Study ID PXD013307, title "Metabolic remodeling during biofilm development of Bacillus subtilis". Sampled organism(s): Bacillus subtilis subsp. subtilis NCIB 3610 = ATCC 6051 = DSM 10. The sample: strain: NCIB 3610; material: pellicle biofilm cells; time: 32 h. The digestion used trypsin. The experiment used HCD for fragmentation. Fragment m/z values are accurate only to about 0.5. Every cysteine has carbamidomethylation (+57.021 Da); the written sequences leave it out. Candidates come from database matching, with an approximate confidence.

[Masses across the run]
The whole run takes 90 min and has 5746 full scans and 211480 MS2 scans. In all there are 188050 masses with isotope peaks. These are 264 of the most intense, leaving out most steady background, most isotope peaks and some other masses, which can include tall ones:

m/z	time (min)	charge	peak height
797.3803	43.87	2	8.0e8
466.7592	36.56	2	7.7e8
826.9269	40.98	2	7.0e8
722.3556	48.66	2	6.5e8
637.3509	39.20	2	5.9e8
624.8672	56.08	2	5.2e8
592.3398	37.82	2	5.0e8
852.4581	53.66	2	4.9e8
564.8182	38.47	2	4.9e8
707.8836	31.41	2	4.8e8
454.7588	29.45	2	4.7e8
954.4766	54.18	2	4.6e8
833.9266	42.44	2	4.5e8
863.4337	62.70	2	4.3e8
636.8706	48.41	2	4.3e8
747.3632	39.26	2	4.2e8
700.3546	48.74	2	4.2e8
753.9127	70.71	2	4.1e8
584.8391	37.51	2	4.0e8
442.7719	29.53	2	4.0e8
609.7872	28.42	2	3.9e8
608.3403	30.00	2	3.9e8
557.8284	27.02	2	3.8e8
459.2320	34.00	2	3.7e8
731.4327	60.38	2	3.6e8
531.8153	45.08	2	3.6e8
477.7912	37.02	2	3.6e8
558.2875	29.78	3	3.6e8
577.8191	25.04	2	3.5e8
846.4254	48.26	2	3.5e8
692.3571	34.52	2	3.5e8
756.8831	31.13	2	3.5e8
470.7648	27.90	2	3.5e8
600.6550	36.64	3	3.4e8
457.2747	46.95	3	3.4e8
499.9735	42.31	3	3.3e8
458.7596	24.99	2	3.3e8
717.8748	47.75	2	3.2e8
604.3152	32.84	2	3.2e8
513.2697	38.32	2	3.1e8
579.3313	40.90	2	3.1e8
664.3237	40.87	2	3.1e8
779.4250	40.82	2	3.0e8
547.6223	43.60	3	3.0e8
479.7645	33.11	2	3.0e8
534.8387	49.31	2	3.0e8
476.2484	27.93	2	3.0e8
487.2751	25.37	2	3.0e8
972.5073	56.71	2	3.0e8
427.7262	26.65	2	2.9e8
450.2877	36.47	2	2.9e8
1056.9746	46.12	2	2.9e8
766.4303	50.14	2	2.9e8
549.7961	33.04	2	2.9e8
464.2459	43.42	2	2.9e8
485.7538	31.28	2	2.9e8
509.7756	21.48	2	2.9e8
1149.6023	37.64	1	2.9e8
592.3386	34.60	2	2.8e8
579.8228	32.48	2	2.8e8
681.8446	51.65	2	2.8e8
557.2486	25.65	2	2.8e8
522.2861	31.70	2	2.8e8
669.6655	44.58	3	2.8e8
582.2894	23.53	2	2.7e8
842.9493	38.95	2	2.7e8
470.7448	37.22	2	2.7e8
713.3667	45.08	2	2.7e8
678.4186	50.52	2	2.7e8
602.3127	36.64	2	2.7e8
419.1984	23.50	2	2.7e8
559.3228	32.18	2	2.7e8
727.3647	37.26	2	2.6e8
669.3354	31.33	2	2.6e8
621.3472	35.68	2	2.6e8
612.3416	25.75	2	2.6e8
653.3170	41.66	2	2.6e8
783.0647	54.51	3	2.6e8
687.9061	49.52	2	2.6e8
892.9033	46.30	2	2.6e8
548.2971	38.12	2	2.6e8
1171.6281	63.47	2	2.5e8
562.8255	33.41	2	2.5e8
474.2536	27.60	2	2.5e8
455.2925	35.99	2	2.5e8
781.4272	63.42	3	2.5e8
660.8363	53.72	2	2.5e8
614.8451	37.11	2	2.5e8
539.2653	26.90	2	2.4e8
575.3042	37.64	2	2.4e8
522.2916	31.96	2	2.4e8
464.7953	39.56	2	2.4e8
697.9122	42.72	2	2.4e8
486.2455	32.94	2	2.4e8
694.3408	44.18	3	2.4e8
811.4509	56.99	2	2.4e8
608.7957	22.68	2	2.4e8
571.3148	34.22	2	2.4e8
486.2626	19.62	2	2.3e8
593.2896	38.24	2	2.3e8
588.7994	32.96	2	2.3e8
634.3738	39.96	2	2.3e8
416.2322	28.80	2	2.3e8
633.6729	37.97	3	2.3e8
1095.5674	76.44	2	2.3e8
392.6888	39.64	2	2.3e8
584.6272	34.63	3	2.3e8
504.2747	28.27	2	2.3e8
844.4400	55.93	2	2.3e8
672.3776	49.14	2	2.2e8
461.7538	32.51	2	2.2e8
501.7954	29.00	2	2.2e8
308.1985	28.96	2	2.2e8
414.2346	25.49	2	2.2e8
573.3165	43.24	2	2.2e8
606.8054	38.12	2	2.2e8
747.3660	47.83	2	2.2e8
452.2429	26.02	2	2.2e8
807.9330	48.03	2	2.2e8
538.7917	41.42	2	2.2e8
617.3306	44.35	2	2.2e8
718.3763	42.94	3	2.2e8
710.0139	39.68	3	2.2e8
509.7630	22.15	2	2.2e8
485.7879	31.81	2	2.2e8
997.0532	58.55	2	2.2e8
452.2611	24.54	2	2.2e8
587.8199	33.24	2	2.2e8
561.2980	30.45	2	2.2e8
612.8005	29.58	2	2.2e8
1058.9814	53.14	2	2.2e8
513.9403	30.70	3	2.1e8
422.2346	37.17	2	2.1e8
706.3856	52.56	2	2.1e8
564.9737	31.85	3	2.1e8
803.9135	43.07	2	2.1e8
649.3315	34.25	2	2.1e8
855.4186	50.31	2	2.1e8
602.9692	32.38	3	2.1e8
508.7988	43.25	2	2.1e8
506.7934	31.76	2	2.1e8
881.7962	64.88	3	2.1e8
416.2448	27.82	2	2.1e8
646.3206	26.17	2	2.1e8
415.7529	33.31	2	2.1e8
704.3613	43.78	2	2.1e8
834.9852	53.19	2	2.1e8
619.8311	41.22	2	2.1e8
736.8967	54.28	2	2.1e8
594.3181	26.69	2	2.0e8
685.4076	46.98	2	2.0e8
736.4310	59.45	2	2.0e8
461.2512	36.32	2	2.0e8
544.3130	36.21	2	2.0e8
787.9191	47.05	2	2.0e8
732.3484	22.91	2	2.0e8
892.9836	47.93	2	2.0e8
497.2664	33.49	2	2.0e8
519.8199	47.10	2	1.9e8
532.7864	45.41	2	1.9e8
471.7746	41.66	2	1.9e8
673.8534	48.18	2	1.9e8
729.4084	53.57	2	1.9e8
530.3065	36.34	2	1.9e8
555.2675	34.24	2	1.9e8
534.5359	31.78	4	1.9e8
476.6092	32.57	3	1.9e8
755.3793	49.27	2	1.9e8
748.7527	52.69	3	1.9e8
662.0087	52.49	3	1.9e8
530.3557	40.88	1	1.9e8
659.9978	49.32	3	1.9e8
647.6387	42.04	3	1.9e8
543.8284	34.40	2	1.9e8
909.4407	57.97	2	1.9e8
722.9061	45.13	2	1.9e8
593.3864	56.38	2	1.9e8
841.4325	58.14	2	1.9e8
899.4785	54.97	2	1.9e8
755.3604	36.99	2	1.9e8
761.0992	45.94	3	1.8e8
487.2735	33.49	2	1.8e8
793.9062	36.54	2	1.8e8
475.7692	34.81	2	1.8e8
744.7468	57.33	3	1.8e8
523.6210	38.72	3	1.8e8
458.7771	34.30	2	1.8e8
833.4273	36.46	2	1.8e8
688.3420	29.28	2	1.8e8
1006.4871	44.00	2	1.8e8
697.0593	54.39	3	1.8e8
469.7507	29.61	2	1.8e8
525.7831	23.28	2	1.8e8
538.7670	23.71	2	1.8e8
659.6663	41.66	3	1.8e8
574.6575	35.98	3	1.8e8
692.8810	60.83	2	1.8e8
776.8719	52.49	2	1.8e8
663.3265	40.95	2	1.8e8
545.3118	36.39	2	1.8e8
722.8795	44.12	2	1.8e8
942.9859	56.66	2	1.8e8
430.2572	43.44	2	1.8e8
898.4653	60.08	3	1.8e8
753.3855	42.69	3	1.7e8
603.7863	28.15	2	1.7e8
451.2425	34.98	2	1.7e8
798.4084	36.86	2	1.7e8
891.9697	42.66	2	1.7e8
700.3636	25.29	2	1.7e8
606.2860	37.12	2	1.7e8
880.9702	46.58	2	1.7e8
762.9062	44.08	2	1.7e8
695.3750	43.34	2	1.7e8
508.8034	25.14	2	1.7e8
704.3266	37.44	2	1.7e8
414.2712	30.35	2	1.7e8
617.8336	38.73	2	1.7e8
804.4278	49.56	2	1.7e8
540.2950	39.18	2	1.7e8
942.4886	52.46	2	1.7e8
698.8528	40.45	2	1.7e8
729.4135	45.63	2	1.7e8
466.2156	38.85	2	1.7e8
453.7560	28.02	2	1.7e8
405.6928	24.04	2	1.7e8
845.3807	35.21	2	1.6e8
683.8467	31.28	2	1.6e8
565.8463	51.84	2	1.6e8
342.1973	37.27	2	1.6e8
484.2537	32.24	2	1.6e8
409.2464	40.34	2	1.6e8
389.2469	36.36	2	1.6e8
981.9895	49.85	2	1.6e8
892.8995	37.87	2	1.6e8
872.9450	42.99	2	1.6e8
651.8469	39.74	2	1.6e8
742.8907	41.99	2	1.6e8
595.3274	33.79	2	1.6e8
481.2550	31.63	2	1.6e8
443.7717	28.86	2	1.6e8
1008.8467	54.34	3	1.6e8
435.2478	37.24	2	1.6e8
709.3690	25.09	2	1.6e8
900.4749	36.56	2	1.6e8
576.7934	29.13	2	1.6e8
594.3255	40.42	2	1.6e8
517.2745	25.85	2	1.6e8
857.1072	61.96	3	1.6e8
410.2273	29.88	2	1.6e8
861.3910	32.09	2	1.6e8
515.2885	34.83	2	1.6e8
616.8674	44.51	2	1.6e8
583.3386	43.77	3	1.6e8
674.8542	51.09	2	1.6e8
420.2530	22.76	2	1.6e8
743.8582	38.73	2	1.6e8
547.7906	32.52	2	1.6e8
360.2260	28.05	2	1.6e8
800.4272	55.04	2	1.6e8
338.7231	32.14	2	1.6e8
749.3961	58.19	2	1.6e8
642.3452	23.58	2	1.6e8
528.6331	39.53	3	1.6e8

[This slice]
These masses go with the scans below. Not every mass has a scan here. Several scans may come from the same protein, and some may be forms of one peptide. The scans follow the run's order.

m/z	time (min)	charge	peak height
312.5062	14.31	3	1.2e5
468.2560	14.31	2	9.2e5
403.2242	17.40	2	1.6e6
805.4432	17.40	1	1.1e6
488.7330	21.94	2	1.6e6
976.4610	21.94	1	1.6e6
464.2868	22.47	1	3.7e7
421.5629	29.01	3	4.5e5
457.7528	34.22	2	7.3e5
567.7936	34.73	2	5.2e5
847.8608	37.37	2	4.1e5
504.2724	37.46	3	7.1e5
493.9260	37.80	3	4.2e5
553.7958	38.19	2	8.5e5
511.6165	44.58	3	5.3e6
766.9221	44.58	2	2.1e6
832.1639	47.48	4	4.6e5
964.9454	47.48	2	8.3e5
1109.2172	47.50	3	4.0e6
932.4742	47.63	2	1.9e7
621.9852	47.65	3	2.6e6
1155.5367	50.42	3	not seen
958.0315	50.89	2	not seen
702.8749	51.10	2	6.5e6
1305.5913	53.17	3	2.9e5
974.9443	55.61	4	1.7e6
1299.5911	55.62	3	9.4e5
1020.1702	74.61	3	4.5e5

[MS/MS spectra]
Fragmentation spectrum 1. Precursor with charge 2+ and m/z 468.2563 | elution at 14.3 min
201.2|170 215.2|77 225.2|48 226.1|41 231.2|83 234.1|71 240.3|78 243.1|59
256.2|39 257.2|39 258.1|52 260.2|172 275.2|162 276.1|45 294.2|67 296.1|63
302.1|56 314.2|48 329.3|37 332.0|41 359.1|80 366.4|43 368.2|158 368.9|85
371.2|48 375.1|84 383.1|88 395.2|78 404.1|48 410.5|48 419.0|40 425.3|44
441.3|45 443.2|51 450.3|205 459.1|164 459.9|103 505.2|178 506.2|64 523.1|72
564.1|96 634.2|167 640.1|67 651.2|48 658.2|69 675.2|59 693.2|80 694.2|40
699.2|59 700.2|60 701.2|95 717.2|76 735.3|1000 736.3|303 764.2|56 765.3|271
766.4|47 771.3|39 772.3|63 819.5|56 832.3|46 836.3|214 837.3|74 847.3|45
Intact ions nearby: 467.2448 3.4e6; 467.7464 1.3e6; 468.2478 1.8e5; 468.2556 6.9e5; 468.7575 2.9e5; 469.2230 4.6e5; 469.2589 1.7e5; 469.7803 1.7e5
Hits:
1. SITETEKK: 0.99
Interpreted peaks:
201.2 b2
257.2 y2-H2O
258.1 y2-NH3
275.2 y2
302.1 b3
368.2 y6^2
404.1 y3
459.1 p-H2O^2
505.2 y4
506.2 y4 isotope
634.2 y5
735.3 y6
736.3 y6 isotope
771.3 b7-H2O
772.3 b7-NH3

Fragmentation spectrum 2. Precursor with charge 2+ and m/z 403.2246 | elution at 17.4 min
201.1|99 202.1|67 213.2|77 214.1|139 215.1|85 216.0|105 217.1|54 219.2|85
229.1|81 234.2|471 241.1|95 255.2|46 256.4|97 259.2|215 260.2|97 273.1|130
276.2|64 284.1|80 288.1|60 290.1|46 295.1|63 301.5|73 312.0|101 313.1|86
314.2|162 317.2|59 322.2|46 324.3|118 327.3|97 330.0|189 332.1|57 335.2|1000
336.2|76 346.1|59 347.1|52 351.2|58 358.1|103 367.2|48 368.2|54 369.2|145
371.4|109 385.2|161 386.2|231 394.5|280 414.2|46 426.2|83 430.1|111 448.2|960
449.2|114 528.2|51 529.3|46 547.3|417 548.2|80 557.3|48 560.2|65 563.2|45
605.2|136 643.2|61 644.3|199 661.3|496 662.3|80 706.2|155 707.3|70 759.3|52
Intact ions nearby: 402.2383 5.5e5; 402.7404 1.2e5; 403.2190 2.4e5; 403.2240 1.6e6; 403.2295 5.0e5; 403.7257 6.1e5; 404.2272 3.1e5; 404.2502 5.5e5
Hits:
1. GSNVITSK: 0.99
Interpreted peaks:
234.2 y2
241.1 b3-H2O
259.2 b3
317.2 y3-H2O
335.2 y3
358.1 b4
448.2 y4
449.2 y4 isotope
547.3 y5
548.2 y5 isotope
644.3 y6-NH3
661.3 y6
662.3 y6 isotope

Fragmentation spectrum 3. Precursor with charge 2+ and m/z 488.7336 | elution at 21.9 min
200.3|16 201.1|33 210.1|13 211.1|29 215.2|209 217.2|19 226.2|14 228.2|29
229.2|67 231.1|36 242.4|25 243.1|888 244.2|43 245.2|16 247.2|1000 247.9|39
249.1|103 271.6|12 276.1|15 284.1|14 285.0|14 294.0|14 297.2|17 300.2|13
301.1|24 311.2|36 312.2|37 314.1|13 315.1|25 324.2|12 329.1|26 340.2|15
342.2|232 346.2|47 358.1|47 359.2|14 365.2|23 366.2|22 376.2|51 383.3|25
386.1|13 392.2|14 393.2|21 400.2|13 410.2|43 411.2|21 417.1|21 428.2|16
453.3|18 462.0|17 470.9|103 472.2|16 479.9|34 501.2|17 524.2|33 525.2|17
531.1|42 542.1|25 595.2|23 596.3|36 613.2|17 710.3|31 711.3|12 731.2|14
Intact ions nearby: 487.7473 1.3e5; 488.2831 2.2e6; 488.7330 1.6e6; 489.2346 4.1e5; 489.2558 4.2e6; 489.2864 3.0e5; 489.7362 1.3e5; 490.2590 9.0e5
Hits:
1. QVTVNADTE: 0.90
Interpreted peaks:
211.1 b2-NH3
228.2 b2
231.1 y2-H2O
249.1 y2
301.1 a3
311.2 b3-H2O
312.2 b3-NH3
329.1 b3
346.2 y3-H2O
410.2 b4-H2O
417.1 y4-H2O
524.2 b5-H2O
596.3 b6-NH3
710.3 b7-H2O

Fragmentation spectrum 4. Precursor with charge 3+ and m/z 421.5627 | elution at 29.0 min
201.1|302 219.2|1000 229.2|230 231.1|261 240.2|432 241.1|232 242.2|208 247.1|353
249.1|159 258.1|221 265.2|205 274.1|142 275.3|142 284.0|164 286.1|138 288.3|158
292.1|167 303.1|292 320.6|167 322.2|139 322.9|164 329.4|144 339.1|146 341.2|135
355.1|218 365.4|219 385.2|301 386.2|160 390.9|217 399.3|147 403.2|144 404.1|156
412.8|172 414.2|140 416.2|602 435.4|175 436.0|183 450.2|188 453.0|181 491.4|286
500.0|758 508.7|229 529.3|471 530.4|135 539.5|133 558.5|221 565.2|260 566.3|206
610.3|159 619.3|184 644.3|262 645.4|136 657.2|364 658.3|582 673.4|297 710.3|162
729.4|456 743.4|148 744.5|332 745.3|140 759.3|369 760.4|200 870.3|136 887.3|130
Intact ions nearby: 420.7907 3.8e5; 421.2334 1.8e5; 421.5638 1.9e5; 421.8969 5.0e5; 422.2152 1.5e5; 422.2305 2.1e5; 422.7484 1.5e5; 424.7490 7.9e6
Hits:
1. FVEQDDILRK: 0.99
Interpreted peaks:
219.2 a2
247.1 b2
286.1 y2-NH3
303.1 y2
322.9 y5^2
399.3 y3-NH3
416.2 y3
508.7 y8^2
529.3 y4
530.4 y4 isotope
558.5 y9^2
619.3 b5
644.3 y5
645.4 y5 isotope
759.3 y6
760.4 y6 isotope

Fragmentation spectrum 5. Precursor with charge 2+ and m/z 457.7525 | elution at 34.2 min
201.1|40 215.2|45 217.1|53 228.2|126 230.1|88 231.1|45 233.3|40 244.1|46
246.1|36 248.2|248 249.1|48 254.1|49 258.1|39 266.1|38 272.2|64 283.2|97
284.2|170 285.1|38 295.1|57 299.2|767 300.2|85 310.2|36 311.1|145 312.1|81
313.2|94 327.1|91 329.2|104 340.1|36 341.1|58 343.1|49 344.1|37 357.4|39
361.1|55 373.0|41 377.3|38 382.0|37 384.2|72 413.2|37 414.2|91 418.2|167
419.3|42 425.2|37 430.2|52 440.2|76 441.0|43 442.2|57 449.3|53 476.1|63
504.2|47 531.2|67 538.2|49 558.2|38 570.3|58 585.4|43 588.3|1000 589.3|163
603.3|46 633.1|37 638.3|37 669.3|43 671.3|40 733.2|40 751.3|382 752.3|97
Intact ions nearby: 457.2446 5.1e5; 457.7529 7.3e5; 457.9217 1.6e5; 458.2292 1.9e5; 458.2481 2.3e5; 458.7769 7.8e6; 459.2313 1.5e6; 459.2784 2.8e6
Hits:
1. YYGLGLTK: 0.99
Interpreted peaks:
230.1 y2-H2O
248.2 y2
299.2 a2
327.1 b2
361.1 y3
384.2 b3
418.2 y4
419.3 y4 isotope
531.2 y5
570.3 y6-H2O
588.3 y6
589.3 y6 isotope
751.3 y7
752.3 y7 isotope

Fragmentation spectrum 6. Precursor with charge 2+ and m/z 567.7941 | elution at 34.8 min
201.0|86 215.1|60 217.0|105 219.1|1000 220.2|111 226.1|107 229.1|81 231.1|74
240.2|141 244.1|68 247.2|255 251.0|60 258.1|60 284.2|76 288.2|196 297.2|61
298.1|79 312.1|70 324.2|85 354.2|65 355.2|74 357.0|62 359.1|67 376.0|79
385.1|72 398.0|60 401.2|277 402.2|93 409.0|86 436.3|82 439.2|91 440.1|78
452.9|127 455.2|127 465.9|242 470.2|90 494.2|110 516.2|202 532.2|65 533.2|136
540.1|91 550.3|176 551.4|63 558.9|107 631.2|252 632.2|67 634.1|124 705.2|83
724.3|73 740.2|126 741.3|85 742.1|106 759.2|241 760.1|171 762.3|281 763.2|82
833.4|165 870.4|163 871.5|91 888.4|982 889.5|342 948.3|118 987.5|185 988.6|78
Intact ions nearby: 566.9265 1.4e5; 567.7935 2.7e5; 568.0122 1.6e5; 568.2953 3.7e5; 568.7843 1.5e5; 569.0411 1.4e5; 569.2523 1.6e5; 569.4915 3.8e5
Compared with scan 4, this peptide measures about 128.09 Da lighter. Shared peaks include scan 4's b2. Moved by the same mass: that scan's y3 to 288.2 (y2 here), y4 to 401.2 (y3 here), y5 to 516.2 (y4 here), y6 to 631.2 (y5 here).
Hits:
1. FVEQDDILR: 0.99
Interpreted peaks:
219.1 a2
229.1 b2-H2O
247.2 b2
288.2 y2
376.0 b3
401.2 y3
402.2 y3 isotope
516.2 y4
558.9 p-H2O^2
631.2 y5
632.2 y5 isotope
759.2 y6
870.4 y7-H2O
871.5 y7-H2O isotope
888.4 y7
889.5 y7 isotope
987.5 y8
988.6 y8 isotope

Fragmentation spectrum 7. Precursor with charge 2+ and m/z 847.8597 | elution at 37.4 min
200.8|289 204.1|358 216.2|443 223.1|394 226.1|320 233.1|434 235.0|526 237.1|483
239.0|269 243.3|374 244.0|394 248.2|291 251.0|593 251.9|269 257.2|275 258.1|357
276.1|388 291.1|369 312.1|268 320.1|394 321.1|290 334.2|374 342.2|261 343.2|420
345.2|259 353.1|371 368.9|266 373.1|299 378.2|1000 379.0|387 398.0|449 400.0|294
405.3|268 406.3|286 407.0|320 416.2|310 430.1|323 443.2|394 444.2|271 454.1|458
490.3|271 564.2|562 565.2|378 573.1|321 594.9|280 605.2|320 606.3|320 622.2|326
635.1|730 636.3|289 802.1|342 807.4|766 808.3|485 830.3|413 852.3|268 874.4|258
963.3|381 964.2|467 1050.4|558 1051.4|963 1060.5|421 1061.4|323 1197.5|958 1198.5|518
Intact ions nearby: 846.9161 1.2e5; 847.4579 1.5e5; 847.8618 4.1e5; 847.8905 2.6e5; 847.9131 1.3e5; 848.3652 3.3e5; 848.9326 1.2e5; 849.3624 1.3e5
Hits:
1. YSSCFSGVGDAWSSGK: 0.99
Interpreted peaks:
204.1 y2
223.1 a2
233.1 b2-H2O
251.0 b2
291.1 y3
320.1 b3-H2O
378.2 y4
564.2 y5
807.4 y8
808.3 y8 isotope
963.3 y10
1050.4 y11
1060.5 b10
1061.4 b10 isotope
1197.5 y12
1198.5 y12 isotope

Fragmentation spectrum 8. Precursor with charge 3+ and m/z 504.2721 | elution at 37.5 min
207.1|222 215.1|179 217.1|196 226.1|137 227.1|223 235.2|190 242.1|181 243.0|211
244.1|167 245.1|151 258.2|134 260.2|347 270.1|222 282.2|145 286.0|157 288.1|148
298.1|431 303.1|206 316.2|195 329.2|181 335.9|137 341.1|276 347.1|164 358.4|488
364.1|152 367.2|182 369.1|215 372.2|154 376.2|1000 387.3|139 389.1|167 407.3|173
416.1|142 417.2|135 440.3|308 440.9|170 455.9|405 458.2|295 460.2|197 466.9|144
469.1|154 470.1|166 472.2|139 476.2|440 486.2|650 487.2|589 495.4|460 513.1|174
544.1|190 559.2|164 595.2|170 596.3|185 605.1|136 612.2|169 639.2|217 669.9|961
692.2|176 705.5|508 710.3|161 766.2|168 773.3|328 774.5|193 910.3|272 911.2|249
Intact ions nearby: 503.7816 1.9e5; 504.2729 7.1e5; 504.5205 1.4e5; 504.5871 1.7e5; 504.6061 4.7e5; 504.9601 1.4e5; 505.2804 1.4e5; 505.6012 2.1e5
Hits:
1. TADSLIHGATHFLK: 0.99
Interpreted peaks:
242.1 y2-H2O
260.2 y2
270.1 b3-H2O
288.1 b3
387.3 y7^2
389.1 y3-H2O or b8-H2O^2
407.3 y3
455.9 y8^2
470.1 b5-H2O
544.1 y4
612.2 y11^2
669.9 y12^2
705.5 y13^2
773.3 y7
910.3 y8

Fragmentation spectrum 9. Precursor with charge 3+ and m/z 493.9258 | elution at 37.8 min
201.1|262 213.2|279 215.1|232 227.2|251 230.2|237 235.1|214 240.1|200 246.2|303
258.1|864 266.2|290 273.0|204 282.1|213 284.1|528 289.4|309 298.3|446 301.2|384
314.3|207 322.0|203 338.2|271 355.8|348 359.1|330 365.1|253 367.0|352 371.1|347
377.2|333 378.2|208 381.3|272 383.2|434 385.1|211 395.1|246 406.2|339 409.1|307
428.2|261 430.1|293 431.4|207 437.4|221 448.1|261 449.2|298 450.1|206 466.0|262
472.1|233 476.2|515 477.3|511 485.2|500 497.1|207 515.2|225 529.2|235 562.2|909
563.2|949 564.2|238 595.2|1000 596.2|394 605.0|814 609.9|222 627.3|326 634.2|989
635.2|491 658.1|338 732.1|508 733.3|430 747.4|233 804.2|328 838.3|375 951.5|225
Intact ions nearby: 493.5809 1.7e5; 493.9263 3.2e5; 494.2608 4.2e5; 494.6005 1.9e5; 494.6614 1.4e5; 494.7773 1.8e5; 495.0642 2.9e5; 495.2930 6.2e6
Hits:
1. TGLPCLGSVPDVHK: 0.90
Interpreted peaks:
284.1 y2
298.3 y5^2
383.2 y3
476.2 y9^2
529.2 b5
595.2 y5
596.2 y5 isotope
605.0 y11^2
838.3 y8
951.5 y9

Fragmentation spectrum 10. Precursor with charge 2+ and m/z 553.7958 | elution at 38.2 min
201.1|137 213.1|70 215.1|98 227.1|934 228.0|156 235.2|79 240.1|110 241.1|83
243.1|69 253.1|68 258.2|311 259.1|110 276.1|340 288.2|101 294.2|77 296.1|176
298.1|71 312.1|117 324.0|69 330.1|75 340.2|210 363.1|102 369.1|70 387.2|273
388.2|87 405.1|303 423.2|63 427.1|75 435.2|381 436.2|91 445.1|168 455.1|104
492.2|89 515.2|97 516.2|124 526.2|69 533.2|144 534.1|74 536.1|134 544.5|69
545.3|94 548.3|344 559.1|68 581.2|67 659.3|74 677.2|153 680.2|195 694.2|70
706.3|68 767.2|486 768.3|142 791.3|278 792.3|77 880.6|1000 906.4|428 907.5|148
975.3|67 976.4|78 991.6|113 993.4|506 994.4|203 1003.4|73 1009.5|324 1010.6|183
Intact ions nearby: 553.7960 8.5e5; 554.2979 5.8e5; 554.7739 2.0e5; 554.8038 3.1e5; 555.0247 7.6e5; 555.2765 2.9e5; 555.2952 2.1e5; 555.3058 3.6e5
Hits:
1. LSDNEIFIR: 0.99
Interpreted peaks:
201.1 b2
288.2 y2
298.1 b3-H2O
435.2 y3
436.2 y3 isotope
548.3 y4
559.1 b5
659.3 y5-H2O
677.2 y5
791.3 y6
792.3 y6 isotope
906.4 y7
907.5 y7 isotope
975.3 y8-H2O
976.4 y8-NH3
993.4 y8
994.4 y8 isotope

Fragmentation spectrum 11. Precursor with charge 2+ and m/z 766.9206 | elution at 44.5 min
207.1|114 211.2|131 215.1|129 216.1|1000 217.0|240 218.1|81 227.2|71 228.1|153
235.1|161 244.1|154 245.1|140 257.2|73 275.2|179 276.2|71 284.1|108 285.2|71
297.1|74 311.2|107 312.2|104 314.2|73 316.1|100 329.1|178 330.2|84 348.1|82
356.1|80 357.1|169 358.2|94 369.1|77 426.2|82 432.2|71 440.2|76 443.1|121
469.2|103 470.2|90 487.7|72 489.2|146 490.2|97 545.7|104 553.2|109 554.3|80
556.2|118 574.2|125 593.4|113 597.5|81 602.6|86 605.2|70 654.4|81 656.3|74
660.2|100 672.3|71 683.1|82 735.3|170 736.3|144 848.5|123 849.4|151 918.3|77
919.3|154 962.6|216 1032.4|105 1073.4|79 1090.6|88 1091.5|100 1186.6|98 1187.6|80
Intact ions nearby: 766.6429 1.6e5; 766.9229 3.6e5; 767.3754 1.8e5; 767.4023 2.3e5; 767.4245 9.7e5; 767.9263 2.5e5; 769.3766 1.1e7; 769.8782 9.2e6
Hits:
1. SQINELLMDTIKK: 0.99
Interpreted peaks:
216.1 b2
257.2 y2-H2O
275.2 y2
311.2 b3-H2O
329.1 b3
426.2 b4-NH3
443.1 b4
489.2 y4
545.7 y9^2
735.3 y6
848.5 y7
1073.4 y9-NH3
1090.6 y9
1186.6 y10-H2O

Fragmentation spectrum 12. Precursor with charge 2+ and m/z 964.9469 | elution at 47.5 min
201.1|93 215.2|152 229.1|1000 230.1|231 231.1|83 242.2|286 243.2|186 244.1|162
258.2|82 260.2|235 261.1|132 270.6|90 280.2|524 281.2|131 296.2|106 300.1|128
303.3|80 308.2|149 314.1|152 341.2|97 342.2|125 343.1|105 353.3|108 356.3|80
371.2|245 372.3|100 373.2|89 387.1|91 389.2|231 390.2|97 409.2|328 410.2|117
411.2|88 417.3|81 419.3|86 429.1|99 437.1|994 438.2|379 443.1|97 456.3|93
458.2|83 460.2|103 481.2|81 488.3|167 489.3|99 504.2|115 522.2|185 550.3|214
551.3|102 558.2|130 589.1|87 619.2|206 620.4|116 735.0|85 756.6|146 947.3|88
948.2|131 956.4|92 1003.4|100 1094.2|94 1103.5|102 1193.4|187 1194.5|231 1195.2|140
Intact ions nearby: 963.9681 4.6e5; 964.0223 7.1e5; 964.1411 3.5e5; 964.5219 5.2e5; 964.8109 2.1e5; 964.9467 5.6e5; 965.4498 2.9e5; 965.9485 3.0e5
Hits:
1. [-17.0265]-QPVEIGETDENDMVEIK: 0.99
Interpreted peaks:
242.2 y2-H2O
260.2 y2
280.2 a3
308.2 b3
371.2 y3-H2O
389.2 y3
409.2 a4
419.3 b4-H2O
437.1 b4
438.2 b4 isotope
488.3 y4
522.2 a5
550.3 b5
551.3 b5 isotope
619.2 y5
1193.4 y10

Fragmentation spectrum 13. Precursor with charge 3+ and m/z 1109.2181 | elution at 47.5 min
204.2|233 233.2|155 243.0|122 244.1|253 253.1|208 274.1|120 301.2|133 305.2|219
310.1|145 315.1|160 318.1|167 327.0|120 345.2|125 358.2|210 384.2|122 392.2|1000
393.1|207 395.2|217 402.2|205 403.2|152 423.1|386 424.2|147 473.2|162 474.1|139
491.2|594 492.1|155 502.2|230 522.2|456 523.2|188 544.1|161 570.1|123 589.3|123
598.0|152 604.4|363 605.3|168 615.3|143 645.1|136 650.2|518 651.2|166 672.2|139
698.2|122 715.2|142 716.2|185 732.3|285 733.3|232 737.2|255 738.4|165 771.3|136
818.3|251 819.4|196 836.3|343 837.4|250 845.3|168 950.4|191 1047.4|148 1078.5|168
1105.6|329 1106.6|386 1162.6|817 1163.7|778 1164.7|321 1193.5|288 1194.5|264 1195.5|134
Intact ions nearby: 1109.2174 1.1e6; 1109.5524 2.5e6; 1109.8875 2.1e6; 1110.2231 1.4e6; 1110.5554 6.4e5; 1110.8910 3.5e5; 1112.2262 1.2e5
Hits:
1. HDGIVQSVNQDIADGATGDQAAGPYIQIVSTGK: 0.99
Interpreted peaks:
204.2 y2
253.1 b2
305.2 y3
310.1 b3
392.2 y4
393.1 y4 isotope
395.2 a4
423.1 b4
424.2 b4 isotope
491.2 y5
492.1 y5 isotope
522.2 b5
523.2 b5 isotope
604.4 y6
605.3 y6 isotope
650.2 b6
651.2 b6 isotope
732.3 y7
737.2 b7
836.3 b8
950.4 b9
1078.5 b10
1105.6 y10
1162.6 y11
1193.5 b11
1194.5 b11 isotope

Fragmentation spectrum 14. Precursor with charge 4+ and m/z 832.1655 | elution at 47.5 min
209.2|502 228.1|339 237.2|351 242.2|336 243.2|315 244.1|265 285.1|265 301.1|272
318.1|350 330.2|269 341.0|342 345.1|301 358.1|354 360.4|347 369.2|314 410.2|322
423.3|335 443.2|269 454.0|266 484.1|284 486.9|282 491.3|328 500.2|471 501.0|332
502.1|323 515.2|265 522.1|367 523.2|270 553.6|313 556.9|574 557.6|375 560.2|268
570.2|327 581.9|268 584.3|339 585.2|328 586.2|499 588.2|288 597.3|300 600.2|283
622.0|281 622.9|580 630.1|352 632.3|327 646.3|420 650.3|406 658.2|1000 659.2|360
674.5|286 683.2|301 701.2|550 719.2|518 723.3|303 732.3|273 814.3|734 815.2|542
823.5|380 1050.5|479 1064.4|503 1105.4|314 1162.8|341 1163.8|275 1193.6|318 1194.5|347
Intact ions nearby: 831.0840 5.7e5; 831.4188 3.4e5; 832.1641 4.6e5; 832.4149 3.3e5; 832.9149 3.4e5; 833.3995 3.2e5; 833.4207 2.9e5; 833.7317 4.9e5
Same neutral mass as scan 13, at another charge and at about the same time. Shared peaks include scan 13's b4, b5, b6, b11, y5, y7, y10 and y11.
Hits:
1. HDGIVQSVNQDIADGATGDQAAGPYIQIVSTGK: 0.90
Interpreted peaks:
369.2 b7^2
423.3 b4
491.3 y5
522.1 b5
581.9 y11^2
597.3 b11^2
650.3 b6
732.3 y7
1105.4 y10
1162.8 y11
1163.8 y11 isotope
1193.6 b11

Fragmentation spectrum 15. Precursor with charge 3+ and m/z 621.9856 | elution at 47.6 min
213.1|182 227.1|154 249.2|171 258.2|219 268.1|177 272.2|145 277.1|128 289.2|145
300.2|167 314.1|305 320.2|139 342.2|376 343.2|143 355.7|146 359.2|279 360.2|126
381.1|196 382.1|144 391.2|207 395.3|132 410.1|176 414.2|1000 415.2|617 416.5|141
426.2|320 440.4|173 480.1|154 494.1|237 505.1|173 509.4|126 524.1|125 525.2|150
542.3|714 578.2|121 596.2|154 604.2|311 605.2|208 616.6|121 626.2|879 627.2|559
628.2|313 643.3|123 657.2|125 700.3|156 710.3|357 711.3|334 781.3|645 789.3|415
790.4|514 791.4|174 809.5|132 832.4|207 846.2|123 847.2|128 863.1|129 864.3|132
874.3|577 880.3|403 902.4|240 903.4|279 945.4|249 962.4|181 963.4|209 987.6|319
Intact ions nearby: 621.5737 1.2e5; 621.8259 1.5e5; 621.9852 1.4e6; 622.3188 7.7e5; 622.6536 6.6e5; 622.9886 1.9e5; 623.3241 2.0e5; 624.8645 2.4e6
Hits:
1. SGLTPEDYVIYPDPAVK: 0.99
Interpreted peaks:
258.2 b3
300.2 y3-NH3
359.2 b4
395.3 y7^2
414.2 y4
626.2 y6
700.3 b7
789.3 y7
902.4 y8
962.4 b9

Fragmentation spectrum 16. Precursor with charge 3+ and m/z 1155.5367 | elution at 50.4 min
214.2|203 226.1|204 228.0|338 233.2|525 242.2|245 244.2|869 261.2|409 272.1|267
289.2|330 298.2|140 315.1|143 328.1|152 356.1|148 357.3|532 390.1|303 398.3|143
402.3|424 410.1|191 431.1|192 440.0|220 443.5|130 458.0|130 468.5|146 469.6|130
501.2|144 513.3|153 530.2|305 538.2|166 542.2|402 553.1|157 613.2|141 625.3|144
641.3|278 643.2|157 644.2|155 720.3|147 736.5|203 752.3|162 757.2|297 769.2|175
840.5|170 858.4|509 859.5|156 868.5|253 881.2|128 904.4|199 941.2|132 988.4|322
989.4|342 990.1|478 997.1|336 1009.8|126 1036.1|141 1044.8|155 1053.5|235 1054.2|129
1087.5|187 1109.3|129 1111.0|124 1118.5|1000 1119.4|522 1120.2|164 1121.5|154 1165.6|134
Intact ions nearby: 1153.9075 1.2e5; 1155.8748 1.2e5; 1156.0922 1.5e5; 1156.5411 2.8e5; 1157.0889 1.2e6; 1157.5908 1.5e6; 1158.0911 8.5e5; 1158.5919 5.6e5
Hits:
1. LFEYEGEDHSDEVEQANLQIEMTNLQINR: 0.99
Interpreted peaks:
233.2 a2
261.2 b2
272.1 y2-NH3
289.2 y2
390.1 b3
402.3 y3
513.3 y4-NH3
530.2 y4
553.1 b4
625.3 y5-H2O
643.2 y5
757.2 y6
840.5 b14^2 or y7-H2O
858.4 y7
859.5 y7 isotope
868.5 b7
904.4 b15^2
989.4 y8
997.1 b17^2
1053.5 b18^2
1118.5 y9
1119.4 y9 isotope

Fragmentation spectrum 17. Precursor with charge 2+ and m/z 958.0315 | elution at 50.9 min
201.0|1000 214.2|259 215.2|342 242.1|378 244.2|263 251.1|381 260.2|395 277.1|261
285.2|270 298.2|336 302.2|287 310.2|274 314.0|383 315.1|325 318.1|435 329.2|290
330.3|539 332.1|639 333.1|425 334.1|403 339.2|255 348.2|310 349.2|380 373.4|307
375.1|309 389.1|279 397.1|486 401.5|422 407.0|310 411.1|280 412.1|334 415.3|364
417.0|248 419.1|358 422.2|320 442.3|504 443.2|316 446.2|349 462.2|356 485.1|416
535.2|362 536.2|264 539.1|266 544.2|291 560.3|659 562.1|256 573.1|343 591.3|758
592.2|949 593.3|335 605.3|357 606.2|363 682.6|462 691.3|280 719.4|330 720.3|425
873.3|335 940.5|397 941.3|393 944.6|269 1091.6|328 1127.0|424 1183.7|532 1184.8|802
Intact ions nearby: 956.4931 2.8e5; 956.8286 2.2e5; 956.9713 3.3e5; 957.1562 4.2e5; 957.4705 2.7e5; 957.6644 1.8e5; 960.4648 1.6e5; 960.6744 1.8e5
Hits: not identified

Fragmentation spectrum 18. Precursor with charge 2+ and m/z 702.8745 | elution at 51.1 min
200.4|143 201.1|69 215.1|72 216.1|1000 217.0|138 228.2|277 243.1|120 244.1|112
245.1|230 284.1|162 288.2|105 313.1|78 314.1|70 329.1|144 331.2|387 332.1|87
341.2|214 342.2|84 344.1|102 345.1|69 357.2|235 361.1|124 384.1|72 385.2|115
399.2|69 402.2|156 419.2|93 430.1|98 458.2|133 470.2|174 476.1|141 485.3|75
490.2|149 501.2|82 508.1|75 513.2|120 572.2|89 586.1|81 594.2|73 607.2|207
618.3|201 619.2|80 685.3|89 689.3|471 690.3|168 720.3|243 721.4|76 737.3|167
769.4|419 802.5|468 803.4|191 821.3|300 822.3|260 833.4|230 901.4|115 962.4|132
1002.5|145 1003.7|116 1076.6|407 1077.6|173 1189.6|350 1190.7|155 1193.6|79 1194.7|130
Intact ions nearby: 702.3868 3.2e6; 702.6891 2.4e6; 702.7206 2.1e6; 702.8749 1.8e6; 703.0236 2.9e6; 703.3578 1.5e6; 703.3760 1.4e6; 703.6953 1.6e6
Compared with scan 11, the neutral mass is about 128.09 Da lighter. Shared peaks include that scan's b2 and b3. Moved by the same mass: scan 11's y4 to 361.1 (y3 here), y6 to 607.2 (y5 here), y7 to 720.3 (y6 here), y9 to 962.4 (y8 here).
Hits:
1. SQINELLMDTIK: 0.99
Interpreted peaks:
216.1 b2
243.1 y2-NH3
329.1 b3
361.1 y3
458.2 y4-H2O
476.1 y4
572.2 b5
607.2 y5
685.3 b6
720.3 y6
721.4 y6 isotope
833.4 y7
901.4 a8
962.4 y8
1076.6 y9
1077.6 y9 isotope
1189.6 y10
1190.7 y10 isotope

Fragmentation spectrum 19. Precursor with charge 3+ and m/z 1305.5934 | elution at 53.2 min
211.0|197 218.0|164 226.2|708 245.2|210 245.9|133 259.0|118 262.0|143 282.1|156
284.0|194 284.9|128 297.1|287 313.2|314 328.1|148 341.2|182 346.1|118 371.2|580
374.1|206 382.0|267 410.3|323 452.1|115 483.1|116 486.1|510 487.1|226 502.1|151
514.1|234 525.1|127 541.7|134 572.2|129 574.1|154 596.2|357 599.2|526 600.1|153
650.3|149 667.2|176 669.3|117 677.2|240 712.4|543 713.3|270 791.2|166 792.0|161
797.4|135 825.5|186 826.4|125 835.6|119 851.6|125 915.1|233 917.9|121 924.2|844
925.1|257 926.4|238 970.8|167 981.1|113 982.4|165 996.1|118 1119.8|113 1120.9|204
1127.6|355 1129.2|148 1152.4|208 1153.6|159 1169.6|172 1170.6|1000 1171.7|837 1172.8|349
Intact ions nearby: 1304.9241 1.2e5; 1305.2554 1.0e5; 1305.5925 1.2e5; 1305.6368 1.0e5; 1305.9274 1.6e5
Hits:
1. LPAGAGEGEESESFADEEM[+15.9949]NPQSSNYPFTILLDSHK at M+2: 0.85
Interpreted peaks:
211.0 b2
282.1 b3
284.0 y2
371.2 y3
410.3 b5
486.1 y4
487.1 y4 isotope
596.2 b7
599.2 y5
600.1 y5 isotope
712.4 y6
713.3 y6 isotope
825.5 y7
826.4 y7 isotope
851.6 y22^3
924.2 y16^2
926.4 y8
981.1 y17^2
1127.6 b12
1170.6 y10
1171.7 y10 isotope

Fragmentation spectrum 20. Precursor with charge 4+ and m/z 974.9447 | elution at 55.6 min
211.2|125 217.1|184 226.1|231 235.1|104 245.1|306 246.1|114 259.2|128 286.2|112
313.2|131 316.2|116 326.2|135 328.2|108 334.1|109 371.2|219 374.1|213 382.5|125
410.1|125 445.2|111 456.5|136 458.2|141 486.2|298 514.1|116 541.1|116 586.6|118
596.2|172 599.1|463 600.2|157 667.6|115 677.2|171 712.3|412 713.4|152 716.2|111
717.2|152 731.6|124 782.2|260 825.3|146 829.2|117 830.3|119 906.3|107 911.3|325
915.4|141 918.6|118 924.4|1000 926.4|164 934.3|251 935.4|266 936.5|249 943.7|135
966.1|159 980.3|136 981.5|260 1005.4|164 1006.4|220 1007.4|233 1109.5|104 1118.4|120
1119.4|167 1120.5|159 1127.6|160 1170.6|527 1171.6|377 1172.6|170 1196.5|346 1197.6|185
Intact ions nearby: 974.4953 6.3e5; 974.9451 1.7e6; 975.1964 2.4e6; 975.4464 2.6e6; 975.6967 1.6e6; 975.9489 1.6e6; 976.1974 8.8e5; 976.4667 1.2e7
Hits:
1. LPAGAGEGEESESFADEEMNPQSSNYPFTILLDSHK: 0.90
Interpreted peaks:
211.2 b2
371.2 y3
410.1 b5
486.2 y4
596.2 b7
599.1 y5
600.2 y5 isotope
712.3 y6
713.4 y6 isotope
825.3 y7
911.3 b10
924.4 y24^3 or y16^2
926.4 y8
980.3 b11-H2O
1109.5 b12-H2O
1170.6 y10
1171.6 y10 isotope
1196.5 b13-H2O
1197.6 b13-H2O isotope

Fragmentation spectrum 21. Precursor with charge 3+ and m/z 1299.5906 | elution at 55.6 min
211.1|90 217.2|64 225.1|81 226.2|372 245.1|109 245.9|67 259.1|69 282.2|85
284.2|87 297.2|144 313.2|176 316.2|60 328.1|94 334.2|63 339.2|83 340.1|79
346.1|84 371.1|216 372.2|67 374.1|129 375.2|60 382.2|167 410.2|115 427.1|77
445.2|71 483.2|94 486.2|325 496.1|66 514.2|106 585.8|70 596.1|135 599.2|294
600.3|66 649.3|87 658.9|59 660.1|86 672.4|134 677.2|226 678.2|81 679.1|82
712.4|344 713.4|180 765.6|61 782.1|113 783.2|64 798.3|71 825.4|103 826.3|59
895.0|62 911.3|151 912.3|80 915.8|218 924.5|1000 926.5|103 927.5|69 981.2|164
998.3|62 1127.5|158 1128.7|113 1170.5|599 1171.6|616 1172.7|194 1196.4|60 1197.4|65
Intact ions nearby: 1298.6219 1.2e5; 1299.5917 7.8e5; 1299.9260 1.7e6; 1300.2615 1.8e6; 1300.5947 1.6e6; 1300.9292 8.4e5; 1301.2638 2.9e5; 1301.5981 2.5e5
The same neutral mass as scan 20, in a different charge state and at about the same time. The peaks in common include that scan's b10, y3, y4, y5, y6, y7, y8 and y10.
Hits:
1. LPAGAGEGEESESFADEEMNPQSSNYPFTILLDSHK: 0.99
Interpreted peaks:
211.1 b2
282.2 b3
284.2 y2
339.2 b4
371.1 y3
372.2 y3 isotope
382.2 a5
410.2 b5
486.2 y4
585.8 y10^2
596.1 b7
599.2 y5
600.3 y5 isotope
712.4 y6
713.4 y6 isotope
825.4 y7
826.3 y7 isotope
911.3 b10
912.3 b10 isotope
924.5 y24^3 or y16^2
926.5 y8
927.5 y8 isotope
998.3 b11
1127.5 b12
1170.5 y10
1196.4 b13-H2O

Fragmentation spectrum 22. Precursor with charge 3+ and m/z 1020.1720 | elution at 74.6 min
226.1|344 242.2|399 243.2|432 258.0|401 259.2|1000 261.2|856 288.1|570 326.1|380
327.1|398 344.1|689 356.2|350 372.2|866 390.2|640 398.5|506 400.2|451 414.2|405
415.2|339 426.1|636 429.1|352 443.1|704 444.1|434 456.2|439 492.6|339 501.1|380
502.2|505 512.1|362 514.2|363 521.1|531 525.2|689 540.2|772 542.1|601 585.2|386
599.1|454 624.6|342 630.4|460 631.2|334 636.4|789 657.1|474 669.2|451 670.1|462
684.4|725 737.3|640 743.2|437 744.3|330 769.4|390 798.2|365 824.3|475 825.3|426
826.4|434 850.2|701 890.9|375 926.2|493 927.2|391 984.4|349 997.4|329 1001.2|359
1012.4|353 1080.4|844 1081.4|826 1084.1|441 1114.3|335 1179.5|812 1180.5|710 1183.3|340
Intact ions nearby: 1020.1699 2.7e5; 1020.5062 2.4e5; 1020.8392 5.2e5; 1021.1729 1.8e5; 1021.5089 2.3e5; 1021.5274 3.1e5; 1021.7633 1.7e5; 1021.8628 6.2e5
Hits:
1. SGNIAVDPDKLEQLANDVVTELTDMENK: 0.99
Interpreted peaks:
259.2 b3
261.2 y2
372.2 b4
390.2 y3
443.1 b5
521.1 y4
542.1 b6
636.4 y5
657.1 b7
737.3 y6
850.2 y7
890.9 b17^2
997.4 b10
1080.4 y9
1179.5 y10
1180.5 y10 isotope

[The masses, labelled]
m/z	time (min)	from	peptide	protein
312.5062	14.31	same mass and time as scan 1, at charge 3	SITETEKK	yvrP
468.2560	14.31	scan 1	SITETEKK	yvrP
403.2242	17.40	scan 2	GSNVITSK	yvrP
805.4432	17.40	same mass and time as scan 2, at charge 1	GSNVITSK	yvrP
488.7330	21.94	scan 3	QVTVNADTE	yvrP
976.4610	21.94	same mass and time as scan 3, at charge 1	QVTVNADTE	yvrP
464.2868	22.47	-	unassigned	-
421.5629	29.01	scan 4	FVEQDDILRK	yfjB
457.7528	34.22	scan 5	YYGLGLTK	yfjB
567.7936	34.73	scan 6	FVEQDDILR	yfjB
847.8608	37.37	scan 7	YSSCFSGVGDAWSSGK	yfjB
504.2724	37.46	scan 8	TADSLIHGATHFLK	yfjB
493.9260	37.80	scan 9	TGLPCLGSVPDVHK	yveK
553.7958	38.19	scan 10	LSDNEIFIR	yfjB
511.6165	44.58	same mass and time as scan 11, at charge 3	SQINELLMDTIKK	yvrP
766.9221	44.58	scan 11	SQINELLMDTIKK	yvrP
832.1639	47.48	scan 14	HDGIVQSVNQDIADGATGDQAAGPYIQIVSTGK	yvrP
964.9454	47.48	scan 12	[-17.0265]-QPVEIGETDENDMVEIK	yvrP
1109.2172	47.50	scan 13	HDGIVQSVNQDIADGATGDQAAGPYIQIVSTGK	yvrP
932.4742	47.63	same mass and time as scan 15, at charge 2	SGLTPEDYVIYPDPAVK	yvrP
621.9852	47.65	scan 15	SGLTPEDYVIYPDPAVK	yvrP
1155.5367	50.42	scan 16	LFEYEGEDHSDEVEQANLQIEMTNLQINR	yvrP
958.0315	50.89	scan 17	unassigned	-
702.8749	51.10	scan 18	SQINELLMDTIK	yvrP
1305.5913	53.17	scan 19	LPAGAGEGEESESFADEEM[+15.9949]NPQSSNYPFTILLDSHK at M+2	yvrP
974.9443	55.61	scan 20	LPAGAGEGEESESFADEEMNPQSSNYPFTILLDSHK	yvrP
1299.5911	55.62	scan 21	LPAGAGEGEESESFADEEMNPQSSNYPFTILLDSHK	yvrP
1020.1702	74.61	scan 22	SGNIAVDPDKLEQLANDVVTELTDMENK	yfjB

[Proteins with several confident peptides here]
- Scans 1, 2, 3, 11, 12, 13, 14, 15, 16, 18, 19, 20 and 21: 10 peptides of Putative efflux system protein YvrP (yvrP, O35007). These scans cover residues 100-128, 132-139, 184-224, 229-241, 267-302, 352-385 and 389-397 of its 397 residues.
- Scans 4, 5, 6, 7, 8, 10 and 22: 7 peptides of Uncharacterized protein YfjB (yfjB, O31557). These scans cover residues 2-29, 48-63, 69-77, 83-92, 116-123 and 388-401 of its 407 residues.